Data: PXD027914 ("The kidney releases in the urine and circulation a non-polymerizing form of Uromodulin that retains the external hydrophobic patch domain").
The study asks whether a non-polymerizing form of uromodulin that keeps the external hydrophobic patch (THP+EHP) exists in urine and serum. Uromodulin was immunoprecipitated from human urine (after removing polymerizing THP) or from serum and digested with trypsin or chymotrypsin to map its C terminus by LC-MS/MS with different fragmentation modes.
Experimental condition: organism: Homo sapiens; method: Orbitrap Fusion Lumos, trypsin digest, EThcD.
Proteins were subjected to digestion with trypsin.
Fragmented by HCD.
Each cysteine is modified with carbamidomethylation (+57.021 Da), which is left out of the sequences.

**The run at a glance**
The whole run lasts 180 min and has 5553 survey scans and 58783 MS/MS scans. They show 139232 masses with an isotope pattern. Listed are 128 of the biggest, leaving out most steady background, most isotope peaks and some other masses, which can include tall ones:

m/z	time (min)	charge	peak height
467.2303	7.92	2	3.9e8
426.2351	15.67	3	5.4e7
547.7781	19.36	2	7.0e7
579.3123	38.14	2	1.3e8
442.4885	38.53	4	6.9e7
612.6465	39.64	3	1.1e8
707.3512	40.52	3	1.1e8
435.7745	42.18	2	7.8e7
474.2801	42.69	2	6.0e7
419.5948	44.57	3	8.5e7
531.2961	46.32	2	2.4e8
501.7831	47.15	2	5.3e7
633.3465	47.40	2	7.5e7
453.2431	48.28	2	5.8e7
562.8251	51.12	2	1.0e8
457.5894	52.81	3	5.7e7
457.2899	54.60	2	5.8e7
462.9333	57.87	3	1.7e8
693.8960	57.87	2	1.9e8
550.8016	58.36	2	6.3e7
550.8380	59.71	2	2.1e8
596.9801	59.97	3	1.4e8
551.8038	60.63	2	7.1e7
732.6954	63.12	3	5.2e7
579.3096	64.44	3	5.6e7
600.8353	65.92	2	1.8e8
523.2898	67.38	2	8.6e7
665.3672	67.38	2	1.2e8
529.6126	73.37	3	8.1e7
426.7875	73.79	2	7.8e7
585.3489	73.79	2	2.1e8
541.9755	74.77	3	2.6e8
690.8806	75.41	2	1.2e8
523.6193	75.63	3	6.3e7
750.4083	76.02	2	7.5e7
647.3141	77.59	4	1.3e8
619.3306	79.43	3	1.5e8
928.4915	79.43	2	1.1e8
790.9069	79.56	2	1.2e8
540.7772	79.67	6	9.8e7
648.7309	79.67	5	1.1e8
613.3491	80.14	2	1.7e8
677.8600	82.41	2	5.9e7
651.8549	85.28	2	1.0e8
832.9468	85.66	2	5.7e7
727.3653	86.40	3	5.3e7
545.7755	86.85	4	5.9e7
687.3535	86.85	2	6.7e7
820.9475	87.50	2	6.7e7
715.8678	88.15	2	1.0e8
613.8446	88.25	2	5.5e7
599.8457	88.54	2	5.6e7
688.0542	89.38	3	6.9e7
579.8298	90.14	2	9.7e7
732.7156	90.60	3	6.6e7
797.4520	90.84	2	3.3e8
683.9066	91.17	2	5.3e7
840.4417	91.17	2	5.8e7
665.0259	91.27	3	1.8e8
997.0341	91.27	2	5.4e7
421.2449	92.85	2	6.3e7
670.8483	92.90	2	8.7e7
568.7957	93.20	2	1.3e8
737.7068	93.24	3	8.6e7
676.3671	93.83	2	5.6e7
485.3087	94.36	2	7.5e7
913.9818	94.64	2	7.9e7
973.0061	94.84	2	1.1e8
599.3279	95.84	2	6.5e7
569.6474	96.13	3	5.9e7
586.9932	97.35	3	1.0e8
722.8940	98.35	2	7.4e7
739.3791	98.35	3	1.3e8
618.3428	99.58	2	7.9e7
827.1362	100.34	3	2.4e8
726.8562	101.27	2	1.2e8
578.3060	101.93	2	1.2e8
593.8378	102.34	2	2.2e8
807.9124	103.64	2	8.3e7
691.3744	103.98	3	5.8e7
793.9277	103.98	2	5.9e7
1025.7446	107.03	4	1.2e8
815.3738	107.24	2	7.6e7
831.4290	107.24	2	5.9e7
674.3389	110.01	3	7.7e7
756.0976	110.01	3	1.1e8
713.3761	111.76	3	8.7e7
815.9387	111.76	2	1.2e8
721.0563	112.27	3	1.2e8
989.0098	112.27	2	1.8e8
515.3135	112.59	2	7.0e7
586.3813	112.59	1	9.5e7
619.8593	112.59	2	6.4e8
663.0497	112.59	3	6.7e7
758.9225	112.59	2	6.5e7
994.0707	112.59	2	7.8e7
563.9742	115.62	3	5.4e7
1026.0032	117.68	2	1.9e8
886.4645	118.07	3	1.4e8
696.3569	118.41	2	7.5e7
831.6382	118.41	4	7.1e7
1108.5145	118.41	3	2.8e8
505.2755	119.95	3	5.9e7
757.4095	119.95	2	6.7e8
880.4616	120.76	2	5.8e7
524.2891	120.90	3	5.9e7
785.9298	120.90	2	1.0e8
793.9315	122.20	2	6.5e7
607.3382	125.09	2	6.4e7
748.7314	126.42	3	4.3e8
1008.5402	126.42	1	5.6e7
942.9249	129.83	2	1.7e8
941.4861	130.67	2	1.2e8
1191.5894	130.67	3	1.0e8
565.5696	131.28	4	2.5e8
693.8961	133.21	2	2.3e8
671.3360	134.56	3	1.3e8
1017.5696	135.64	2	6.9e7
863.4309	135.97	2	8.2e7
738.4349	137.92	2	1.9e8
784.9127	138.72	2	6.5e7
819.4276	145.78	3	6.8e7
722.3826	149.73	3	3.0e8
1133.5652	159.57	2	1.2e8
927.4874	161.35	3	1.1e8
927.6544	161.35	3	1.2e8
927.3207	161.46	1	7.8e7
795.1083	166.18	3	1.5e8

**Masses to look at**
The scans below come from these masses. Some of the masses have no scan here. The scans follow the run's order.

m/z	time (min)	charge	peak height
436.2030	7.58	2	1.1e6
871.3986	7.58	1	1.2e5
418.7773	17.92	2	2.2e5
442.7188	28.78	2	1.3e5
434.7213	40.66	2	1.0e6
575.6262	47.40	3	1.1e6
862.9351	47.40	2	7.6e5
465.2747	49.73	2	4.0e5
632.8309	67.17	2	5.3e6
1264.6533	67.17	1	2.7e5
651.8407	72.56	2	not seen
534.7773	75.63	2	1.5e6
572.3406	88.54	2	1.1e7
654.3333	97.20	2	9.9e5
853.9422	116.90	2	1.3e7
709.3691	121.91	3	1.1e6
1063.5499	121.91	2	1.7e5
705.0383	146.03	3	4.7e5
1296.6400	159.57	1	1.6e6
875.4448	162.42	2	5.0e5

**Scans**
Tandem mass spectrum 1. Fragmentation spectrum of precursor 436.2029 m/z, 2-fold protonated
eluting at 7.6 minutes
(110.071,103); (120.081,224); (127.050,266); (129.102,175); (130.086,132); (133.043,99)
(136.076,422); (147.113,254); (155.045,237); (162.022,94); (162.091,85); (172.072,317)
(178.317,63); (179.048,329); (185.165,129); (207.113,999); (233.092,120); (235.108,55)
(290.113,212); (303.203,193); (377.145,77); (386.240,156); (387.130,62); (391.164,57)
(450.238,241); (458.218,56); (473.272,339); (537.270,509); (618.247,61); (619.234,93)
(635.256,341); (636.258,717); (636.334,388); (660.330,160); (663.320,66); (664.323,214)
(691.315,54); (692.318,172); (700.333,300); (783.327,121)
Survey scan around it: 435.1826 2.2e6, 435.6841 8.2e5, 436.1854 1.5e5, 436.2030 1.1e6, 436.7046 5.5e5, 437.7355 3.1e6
Ion assignments: y1 +K (147.113) | y3 +GV (303.203) | y4 +M(ox) (450.238) | y5 +S (537.270) | y6 +Y (700.333) | b2 +GN (172.072) | y1-H2O (129.102) | y1-NH3 (130.086) | y4-CH4SO (386.240) | y5-CH4SO (473.272) | y6-CH4SO (636.334) | b2-NH3 (155.045) | internal SM(ox)GV (391.164) | imm(Y) (136.076)
Plausible peptides:
- GNYSM(ox)GVK - 0.99

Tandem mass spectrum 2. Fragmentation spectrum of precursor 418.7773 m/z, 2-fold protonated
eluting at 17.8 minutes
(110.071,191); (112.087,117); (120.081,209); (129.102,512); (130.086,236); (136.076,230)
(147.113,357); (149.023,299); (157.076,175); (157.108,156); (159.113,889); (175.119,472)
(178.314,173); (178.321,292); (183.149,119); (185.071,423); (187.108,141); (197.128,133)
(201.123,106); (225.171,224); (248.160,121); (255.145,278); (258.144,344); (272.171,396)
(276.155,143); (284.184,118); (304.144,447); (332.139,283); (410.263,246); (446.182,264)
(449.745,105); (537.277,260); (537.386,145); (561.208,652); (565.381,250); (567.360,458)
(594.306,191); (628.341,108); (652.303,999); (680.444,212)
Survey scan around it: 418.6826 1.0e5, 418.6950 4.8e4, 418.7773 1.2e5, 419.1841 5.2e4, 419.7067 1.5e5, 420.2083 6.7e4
Ion assignments: y1 +R (175.119) | y2 +P (272.171) | y5 +PVV (567.360) | y5 2+ (284.184) | y6 +I (680.444) | b5 (565.381) | y1-H2O (157.108) | y2-NH3 (255.145) | a5 (537.386) | parent-NH3 2+ (410.263) | imm(R-NH3) (112.087)
Plausible peptides:
- RIPVVPR - 0.99

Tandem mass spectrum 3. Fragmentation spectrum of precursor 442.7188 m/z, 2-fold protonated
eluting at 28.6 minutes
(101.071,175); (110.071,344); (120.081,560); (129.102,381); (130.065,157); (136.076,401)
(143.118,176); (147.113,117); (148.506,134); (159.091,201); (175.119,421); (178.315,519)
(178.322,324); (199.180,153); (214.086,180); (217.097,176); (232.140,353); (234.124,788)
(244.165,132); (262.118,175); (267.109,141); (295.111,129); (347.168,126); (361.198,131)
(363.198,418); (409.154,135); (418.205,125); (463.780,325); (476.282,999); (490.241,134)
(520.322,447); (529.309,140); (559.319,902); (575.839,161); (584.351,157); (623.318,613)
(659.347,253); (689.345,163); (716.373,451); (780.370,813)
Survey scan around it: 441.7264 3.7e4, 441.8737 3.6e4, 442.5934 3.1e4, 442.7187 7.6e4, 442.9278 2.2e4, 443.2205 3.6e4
Ion assignments: y1 +R (175.119) | y4 +VTT (476.282) | y5 +M(ox) (623.318) | b2 +NF (262.118) | b3 +M(ox) (409.154) | y5-CH4SO (559.319) | a2 (234.124) | imm(F) (120.081)
Plausible peptides:
- NFM(ox)VTTR - 0.80

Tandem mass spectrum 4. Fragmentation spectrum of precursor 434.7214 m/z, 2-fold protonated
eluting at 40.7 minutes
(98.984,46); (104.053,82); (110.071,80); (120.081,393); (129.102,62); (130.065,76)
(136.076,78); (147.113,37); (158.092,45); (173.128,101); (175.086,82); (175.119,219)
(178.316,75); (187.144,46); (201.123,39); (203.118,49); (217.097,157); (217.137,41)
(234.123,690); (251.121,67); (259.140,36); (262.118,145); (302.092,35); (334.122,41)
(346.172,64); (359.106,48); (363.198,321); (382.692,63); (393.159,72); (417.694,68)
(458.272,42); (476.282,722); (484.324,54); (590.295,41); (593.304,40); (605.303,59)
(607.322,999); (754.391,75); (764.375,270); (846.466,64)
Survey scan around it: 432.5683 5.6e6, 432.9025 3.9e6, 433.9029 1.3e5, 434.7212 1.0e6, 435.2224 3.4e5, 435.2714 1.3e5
Ion assignments: y1 +R (175.119) | y4 +VTT (476.282) | y5 +M (607.322) | y6 +F (754.391) | b2 +NF (262.118) | b3 +M (393.159) | y1-NH3 (158.092) | y2-NH3 (259.140) | y4-H2O (458.272) | y5-NH3 (590.295) | a2 (234.123) | internal VT-CO (173.128) | internal VT (201.123) | imm(M) (104.053) | imm(F) (120.081)
Plausible peptides:
- NFMVTTR - 0.98

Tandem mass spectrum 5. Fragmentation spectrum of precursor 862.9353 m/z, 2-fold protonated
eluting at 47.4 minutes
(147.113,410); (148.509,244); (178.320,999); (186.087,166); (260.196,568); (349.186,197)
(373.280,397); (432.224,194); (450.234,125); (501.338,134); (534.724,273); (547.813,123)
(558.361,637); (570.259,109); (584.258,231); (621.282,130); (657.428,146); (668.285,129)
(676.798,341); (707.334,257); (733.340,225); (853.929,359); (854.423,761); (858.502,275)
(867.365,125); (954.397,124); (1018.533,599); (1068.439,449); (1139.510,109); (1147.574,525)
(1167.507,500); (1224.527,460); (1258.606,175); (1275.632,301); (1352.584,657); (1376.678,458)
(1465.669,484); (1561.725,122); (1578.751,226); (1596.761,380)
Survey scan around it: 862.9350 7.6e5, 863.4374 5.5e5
Ion assignments: y1 +K (147.113) | y2 +L (260.196) | y3 +L (373.280) | y4 +Q (501.338) | y5 +G (558.361) | y6 +V (657.428) | y8 +SN (858.502) | y9 +C (1018.533) | y10 +E (1147.574) | y11 +Q (1275.632) | y12 +T (1376.678) | y14 +GY (1596.761) | b3 +KGY (349.186) | b4 +T (450.234) | b6 +QE (707.334) | b7 +C (867.365) | b8 +S (954.397) | b9 +N (1068.439) | b9 2+ (534.724) | b10 +V (1167.507) | b10 2+ (584.258) | b11 +G (1224.527) | b12 +Q (1352.584) | b12 2+ (676.798) | b13 +L (1465.669) | b13 2+ (733.340) | b14 +L (1578.751) | y11-NH3 (1258.606) | b4-H2O (432.224) | b12-NH3 2+ (668.285) | b14-NH3 (1561.725) | a10 (1139.510) | parent-H2O 2+ (853.929) | parent-NH3 2+ (854.423) | internal GQ (186.087)
Plausible peptides:
- KGYTQECSNVGQLLK - 0.99

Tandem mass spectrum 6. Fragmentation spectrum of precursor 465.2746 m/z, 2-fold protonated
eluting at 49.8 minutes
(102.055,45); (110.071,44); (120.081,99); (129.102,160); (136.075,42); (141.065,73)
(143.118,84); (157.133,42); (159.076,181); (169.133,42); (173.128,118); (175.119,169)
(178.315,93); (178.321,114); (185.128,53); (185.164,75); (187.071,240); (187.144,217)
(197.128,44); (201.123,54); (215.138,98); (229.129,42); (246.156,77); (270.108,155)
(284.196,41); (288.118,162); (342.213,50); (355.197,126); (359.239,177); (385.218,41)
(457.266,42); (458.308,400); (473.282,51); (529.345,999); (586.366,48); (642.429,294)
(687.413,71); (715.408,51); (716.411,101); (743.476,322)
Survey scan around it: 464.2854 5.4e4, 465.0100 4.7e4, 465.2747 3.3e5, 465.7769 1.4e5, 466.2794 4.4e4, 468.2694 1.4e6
Ion assignments: y1 +R (175.119) | y2 +A (246.156) | y3 +L (359.239) | y4 +V (458.308) | y5 +A (529.345) | y6 +L (642.429) | y7 +T (743.476) | b2 +GE (187.071) | b3 +T (288.118) | y2-NH3 (229.129) | y3-NH3 (342.213) | b3-H2O (270.108) | a2 (159.076) | internal LA-CO (157.133) | internal LA (185.128) | internal TL-CO (187.144) | internal TL-H2O (197.128) | internal TL (215.138) | internal LAV (284.196) | imm(E) (102.055)
Plausible peptides:
- GETLAVLAR - 0.99

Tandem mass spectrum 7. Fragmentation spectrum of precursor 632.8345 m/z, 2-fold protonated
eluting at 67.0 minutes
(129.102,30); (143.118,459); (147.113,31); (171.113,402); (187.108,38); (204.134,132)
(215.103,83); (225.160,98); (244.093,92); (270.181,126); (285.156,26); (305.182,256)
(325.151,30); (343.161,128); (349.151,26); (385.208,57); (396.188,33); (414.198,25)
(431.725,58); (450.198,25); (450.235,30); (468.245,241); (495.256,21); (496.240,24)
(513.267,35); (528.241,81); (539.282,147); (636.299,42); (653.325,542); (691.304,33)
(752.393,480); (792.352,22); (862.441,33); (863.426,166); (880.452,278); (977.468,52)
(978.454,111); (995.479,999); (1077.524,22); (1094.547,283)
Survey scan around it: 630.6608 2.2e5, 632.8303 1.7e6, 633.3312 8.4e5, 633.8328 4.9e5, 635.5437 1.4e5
Ion assignments: y1 +K (147.113) | y2 +G (204.134) | y3 +T (305.182) | y4 +Y (468.245) | y5 +A (539.282) | y6 +N (653.325) | y7 +V (752.393) | y8 +Q (880.452) | y9 +D (995.479) | y10 +V (1094.547) | b2 +GL (171.113) | b3 +V (270.181) | b4 +D (385.208) | b5 +Q (513.267) | y1-H2O (129.102) | y2-NH3 (187.108) | y4-H2O (450.235) | y6-NH3 (636.299) | y8-H2O (862.441) | y8-NH3 (863.426) | y8-H2O 2+ (431.725) | y9-H2O (977.468) | y9-NH3 (978.454) | y10-NH3 (1077.524) | b5-H2O (495.256) | b5-NH3 (496.240) | a2 (143.118) | internal VD (215.103) | internal DQ (244.093) | internal VNA (285.156) | internal VDQ (343.161) | internal NAY (349.151) | internal NAYT (450.198)
Plausible peptides:
- GLVDQVNAYTGK - 0.90

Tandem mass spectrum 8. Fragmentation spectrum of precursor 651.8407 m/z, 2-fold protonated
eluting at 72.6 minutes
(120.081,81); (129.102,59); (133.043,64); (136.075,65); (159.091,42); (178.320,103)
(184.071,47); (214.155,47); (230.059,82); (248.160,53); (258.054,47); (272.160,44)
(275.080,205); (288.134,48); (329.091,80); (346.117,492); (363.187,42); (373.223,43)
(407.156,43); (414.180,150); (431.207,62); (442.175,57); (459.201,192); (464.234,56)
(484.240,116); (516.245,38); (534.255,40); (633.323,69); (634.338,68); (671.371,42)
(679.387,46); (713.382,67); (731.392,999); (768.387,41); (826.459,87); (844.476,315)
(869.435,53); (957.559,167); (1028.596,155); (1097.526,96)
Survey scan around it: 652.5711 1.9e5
Ion assignments: y2 +TK (248.160) | y3 +D (363.187) | y4 +T (464.234) | y6 +GL (634.338) | y7 +P (731.392) | y8 +L (844.476) | y9 +L (957.559) | y10 +A (1028.596) | b2 +CN (275.080) | b3 +A (346.117) | b4 +L (459.201) | y1-H2O (129.102) | y7-H2O (713.382) | y8-H2O (826.459) | b2-NH3 (258.054) | b3-NH3 (329.091) | b4-NH3 (442.175) | a1 (133.043) | a4 (431.207) | internal GLT (272.160) | internal PGLTD (484.240)
Plausible peptides:
- CNALLPGLTDTK - 0.99

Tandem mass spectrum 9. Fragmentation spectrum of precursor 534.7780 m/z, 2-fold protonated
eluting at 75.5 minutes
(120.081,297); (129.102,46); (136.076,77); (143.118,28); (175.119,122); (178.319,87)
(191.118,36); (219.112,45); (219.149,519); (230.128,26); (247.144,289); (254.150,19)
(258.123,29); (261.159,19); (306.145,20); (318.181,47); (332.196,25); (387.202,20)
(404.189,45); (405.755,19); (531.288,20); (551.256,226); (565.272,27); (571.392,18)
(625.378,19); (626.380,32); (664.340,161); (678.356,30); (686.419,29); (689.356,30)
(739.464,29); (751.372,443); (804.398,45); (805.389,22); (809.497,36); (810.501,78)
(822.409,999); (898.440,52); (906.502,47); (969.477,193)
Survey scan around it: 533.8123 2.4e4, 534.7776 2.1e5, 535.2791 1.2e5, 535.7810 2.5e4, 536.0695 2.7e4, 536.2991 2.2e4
Ion assignments: y1 +R (175.119) | y3 +ND (404.189) | y4 +F (551.256) | y5 +L (664.340) | y6 +S (751.372) | y7 +A (822.409) | y8 +F (969.477) | b2 +VF (247.144) | b3 +A (318.181) | y7-H2O (804.398) | y7-NH3 (805.389) | b4-H2O (387.202) | a2 (219.149) | internal FA-CO (191.118) | internal FA (219.112) | internal LF (261.159) | internal FAS (306.145) | imm(F) (120.081)
Plausible peptides:
- VFASLFNDR - 0.99

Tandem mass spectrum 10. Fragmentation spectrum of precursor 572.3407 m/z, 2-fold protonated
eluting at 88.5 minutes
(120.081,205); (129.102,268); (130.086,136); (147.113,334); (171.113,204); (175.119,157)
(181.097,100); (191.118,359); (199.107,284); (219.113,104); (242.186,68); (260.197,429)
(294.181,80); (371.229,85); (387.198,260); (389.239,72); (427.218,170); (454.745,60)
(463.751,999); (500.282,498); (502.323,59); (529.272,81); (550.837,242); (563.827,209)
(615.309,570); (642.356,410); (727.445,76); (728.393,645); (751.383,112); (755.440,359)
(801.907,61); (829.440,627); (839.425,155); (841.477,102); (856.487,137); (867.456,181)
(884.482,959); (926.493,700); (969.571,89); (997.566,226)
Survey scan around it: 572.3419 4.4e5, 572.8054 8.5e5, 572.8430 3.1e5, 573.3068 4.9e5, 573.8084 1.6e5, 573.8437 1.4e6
Ion assignments: no assignments
Plausible peptides: no reliable match

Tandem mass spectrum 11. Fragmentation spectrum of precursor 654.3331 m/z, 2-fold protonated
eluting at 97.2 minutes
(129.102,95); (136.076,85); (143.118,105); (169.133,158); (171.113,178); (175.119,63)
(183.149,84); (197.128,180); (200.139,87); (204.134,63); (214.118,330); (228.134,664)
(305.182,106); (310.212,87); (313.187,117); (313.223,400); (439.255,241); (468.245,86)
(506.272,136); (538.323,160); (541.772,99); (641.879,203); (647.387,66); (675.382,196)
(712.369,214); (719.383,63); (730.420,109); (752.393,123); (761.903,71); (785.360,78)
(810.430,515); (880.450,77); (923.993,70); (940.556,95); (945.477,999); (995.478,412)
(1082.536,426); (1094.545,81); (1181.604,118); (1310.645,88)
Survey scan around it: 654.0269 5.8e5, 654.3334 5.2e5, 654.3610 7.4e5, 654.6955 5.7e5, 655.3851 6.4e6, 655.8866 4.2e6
Relative to scan 7, the neutral mass is about 43.00 Da heavier. Recurring here: scan 7's y2, y3, y4, y7, y8, y9 and y10. Moved by the same mass: scan 7's b3 to 313.187.
Ion assignments: y2 +GK (204.134) | y3 +T (305.182) | y4 +Y (468.245) | y7 +VNA (752.393) | y8 +Q (880.450) | y9 +D (995.478) | y10 +V (1094.545) | b2 +(carb)-GL (214.118) | b3 +V (313.187) | y1-H2O (129.102) | imm(Y) (136.076)
Plausible peptides:
- (carb)-GLVDQVNAYTGK - 0.75

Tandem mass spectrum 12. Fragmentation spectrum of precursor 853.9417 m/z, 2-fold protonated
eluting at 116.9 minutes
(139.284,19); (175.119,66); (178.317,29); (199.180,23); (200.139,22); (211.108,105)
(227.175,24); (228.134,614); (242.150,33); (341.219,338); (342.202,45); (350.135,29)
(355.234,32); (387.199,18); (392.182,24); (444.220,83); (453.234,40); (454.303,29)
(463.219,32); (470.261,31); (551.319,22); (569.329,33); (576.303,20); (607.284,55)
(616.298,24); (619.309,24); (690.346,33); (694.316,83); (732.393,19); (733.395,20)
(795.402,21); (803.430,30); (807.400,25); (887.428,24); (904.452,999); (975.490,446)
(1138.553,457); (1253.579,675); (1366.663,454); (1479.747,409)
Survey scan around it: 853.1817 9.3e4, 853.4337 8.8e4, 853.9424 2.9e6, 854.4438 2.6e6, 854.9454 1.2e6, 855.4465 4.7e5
Ion assignments: y1 +R (175.119) | y3 +PD (387.199) | y4 +G (444.220) | y5 +Y (607.284) | y6 +S (694.316) | y7 +L (807.400) | y8 +P (904.452) | y9 +A (975.490) | y10 +Y (1138.553) | y11 +D (1253.579) | y12 +L (1366.663) | y13 +L (1479.747) | b2 +VQ (228.134) | b3 +L (341.219) | b4 +L (454.303) | b5 +D (569.329) | b6 +Y (732.393) | b7 +A (803.430) | y8-NH3 (887.428) | y14-H2O 2+ (795.402) | b2-NH3 (211.108) | b5-H2O (551.319) | a2 (200.139) | internal LL-CO (199.180) | internal LL (227.175) | internal QL (242.150) | internal LLD (342.202) | internal DYA (350.135) | internal QLL (355.234) | internal LDY (392.182) | internal LDYA (463.219) | internal QLLD (470.261)
Plausible peptides:
- VQLLDYAPLSYGPDR - 0.99

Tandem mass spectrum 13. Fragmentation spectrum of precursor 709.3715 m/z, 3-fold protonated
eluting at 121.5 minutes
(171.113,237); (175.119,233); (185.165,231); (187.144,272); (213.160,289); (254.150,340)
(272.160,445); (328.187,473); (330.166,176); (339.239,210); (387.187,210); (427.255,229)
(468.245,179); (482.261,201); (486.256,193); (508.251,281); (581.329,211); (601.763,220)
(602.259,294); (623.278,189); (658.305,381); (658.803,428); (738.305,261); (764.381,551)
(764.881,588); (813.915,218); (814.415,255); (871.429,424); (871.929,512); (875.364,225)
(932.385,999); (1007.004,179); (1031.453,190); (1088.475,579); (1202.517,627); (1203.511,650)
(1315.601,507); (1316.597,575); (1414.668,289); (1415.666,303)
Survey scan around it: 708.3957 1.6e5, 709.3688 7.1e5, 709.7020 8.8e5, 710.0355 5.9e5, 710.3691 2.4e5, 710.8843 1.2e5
Ion assignments: y1 +R (175.119) | y4 +FAD (508.251) | y5 +D (623.278) | y6 +D (738.305) | y7 +H (875.364) | y8 +G (932.385) | y9 +V (1031.453) | y10 +G (1088.475) | y11 +N (1202.517) | y11 2+ (601.763) | y12 +L (1315.601) | y12 2+ (658.305) | y13 +V (1414.668) | y14 2+ +I (764.381) | y15 2+ +V (813.915) | y16 2+ +D (871.429) | y19 2+ +GTL (1007.004) | b2 +IG (171.113) | b3 +T (272.160) | b3-H2O (254.150) | b5-H2O (482.261) | b6-H2O (581.329) | internal VI-CO (185.165) | internal VI (213.160) | internal LDV (328.187) | internal TLD (330.166) | internal GTLD (387.187) | internal DVIV (427.255) | y11 2+ isotope (602.259) | y12 2+ isotope (658.803) | y14 2+ isotope (764.881) | y15 2+ isotope (814.415) | y16 2+ isotope (871.929) | y11 isotope (1203.511) | y12 isotope (1316.597) | y13 isotope (1415.666)
Plausible peptides:
- IGTLDVIVLNGVGHDDFADR - 0.99

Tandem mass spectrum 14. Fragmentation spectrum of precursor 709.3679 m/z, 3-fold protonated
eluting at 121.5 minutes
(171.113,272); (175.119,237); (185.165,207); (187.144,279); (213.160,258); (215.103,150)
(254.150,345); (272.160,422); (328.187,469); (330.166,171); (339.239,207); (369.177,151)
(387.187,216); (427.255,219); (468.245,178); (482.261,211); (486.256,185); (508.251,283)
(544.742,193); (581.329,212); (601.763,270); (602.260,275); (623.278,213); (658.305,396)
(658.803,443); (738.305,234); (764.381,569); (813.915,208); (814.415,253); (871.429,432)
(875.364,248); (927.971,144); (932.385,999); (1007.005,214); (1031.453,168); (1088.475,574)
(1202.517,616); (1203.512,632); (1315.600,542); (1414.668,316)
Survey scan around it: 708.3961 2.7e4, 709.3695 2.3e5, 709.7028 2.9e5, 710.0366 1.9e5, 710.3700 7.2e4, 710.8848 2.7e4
Same precursor as scan 13 and at about the same time. Shared peaks include that scan's y11 2+, y12, y12 2+, y13, y14 2+, y15 2+, y16 2+ and y19 2+.
Ion assignments: y1 +R (175.119) | y4 +FAD (508.251) | y5 +D (623.278) | y6 +D (738.305) | y7 +H (875.364) | y8 +G (932.385) | y9 +V (1031.453) | y10 +G (1088.475) | y10 2+ (544.742) | y11 +N (1202.517) | y11 2+ (601.763) | y12 +L (1315.600) | y12 2+ (658.305) | y13 +V (1414.668) | y14 2+ +I (764.381) | y15 2+ +V (813.915) | y16 2+ +D (871.429) | y17 2+ +L (927.971) | y19 2+ +GT (1007.005) | b2 +IG (171.113) | b3 +T (272.160) | b3-H2O (254.150) | b5-H2O (482.261) | b6-H2O (581.329) | internal VI-CO (185.165) | internal VI (213.160) | internal DV (215.103) | internal LDV (328.187) | internal TLD (330.166) | internal GTLD (387.187) | internal DVIV (427.255) | y11 2+ isotope (602.260) | y12 2+ isotope (658.803) | y15 2+ isotope (814.415) | y11 isotope (1203.512)
Plausible peptides:
- IGTLDVIVLNGVGHDDFADR - 0.99

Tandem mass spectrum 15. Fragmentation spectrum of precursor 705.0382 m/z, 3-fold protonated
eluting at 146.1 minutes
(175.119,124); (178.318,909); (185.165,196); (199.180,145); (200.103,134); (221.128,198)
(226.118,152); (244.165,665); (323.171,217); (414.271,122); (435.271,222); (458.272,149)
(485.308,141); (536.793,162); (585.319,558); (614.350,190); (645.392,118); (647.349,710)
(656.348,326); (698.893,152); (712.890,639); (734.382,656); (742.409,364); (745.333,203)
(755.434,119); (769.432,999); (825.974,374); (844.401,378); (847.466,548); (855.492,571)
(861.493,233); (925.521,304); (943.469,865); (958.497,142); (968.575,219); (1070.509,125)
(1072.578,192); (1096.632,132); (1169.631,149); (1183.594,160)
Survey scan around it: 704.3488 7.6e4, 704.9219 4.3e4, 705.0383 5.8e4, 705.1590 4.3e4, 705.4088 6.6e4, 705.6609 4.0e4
Ion assignments: y1 +R (175.119) | y3 +FI (435.271) | y5 +PD (647.349) | y6 +S (734.382) | y7 +L (847.466) | y9 +PQ (1072.578) | y9 2+ (536.793) | y10 +P (1169.631) | y10 2+ (585.319) | b6 (745.333) | b7 +V (844.401) | b8 +V (943.469) | y8-NH3 (958.497) | a2 (221.128) | internal PPQ (323.171)
Plausible peptides:
- TFDMLHVVPPQLSPDFIR via the M+1 peak - 0.99

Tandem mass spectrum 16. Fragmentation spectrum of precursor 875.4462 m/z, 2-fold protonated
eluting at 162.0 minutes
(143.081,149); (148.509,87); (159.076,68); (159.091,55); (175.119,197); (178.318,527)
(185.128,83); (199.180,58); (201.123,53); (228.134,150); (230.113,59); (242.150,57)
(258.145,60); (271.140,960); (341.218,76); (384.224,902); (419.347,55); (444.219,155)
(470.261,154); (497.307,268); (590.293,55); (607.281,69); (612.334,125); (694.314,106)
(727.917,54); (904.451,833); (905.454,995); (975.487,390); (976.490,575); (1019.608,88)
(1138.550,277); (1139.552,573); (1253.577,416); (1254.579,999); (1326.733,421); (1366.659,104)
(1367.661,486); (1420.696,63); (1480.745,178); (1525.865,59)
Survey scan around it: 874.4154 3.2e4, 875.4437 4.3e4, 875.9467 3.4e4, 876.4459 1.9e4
Compared with scan 12, the neutral mass is about 43.01 Da heavier. The peaks in common include that scan's y4, y5, y6, y8, y9, y10, y11 and y12. Moved by the same mass: scan 12's b2 to 271.140, b3 to 384.224, b4 to 497.307, b5 to 612.334.
Ion assignments: y1 +R (175.119) | y4 +GPD (444.219) | y5 +Y (607.281) | y6 +S (694.314) | y8 +PL (904.451) | y9 +A (975.487) | y10 +Y (1138.550) | y11 +D (1253.577) | y12 +L (1366.659) | b1 +(carb)-V (143.081) | b2 +Q (271.140) | b3 +L (384.224) | b4 +L (497.307) | b5 +D (612.334) | internal LS (201.123) | internal QL (242.150) | internal QLLD (470.261)
Plausible peptides:
- (carb)-VQLLDYAPLSYGPDR - 0.90

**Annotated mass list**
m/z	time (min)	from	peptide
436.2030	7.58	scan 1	GNYSM(ox)GVK
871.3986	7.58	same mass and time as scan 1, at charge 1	GNYSM(ox)GVK
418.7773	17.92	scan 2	RIPVVPR
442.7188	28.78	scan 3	NFM(ox)VTTR (uncertain)
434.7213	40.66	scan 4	NFMVTTR
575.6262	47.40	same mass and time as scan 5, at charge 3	KGYTQECSNVGQLLK
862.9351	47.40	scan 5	KGYTQECSNVGQLLK
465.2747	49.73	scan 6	GETLAVLAR
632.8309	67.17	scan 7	GLVDQVNAYTGK
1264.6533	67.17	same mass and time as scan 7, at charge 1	GLVDQVNAYTGK
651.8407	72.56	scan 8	CNALLPGLTDTK
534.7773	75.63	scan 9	VFASLFNDR
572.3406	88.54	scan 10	unlabelled
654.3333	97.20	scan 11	(carb)-GLVDQVNAYTGK (uncertain)
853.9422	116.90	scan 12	VQLLDYAPLSYGPDR
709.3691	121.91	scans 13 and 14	IGTLDVIVLNGVGHDDFADR
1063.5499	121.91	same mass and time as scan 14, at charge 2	IGTLDVIVLNGVGHDDFADR
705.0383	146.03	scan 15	TFDMLHVVPPQLSPDFIR via the M+1 peak
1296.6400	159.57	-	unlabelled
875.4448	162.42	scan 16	(carb)-VQLLDYAPLSYGPDR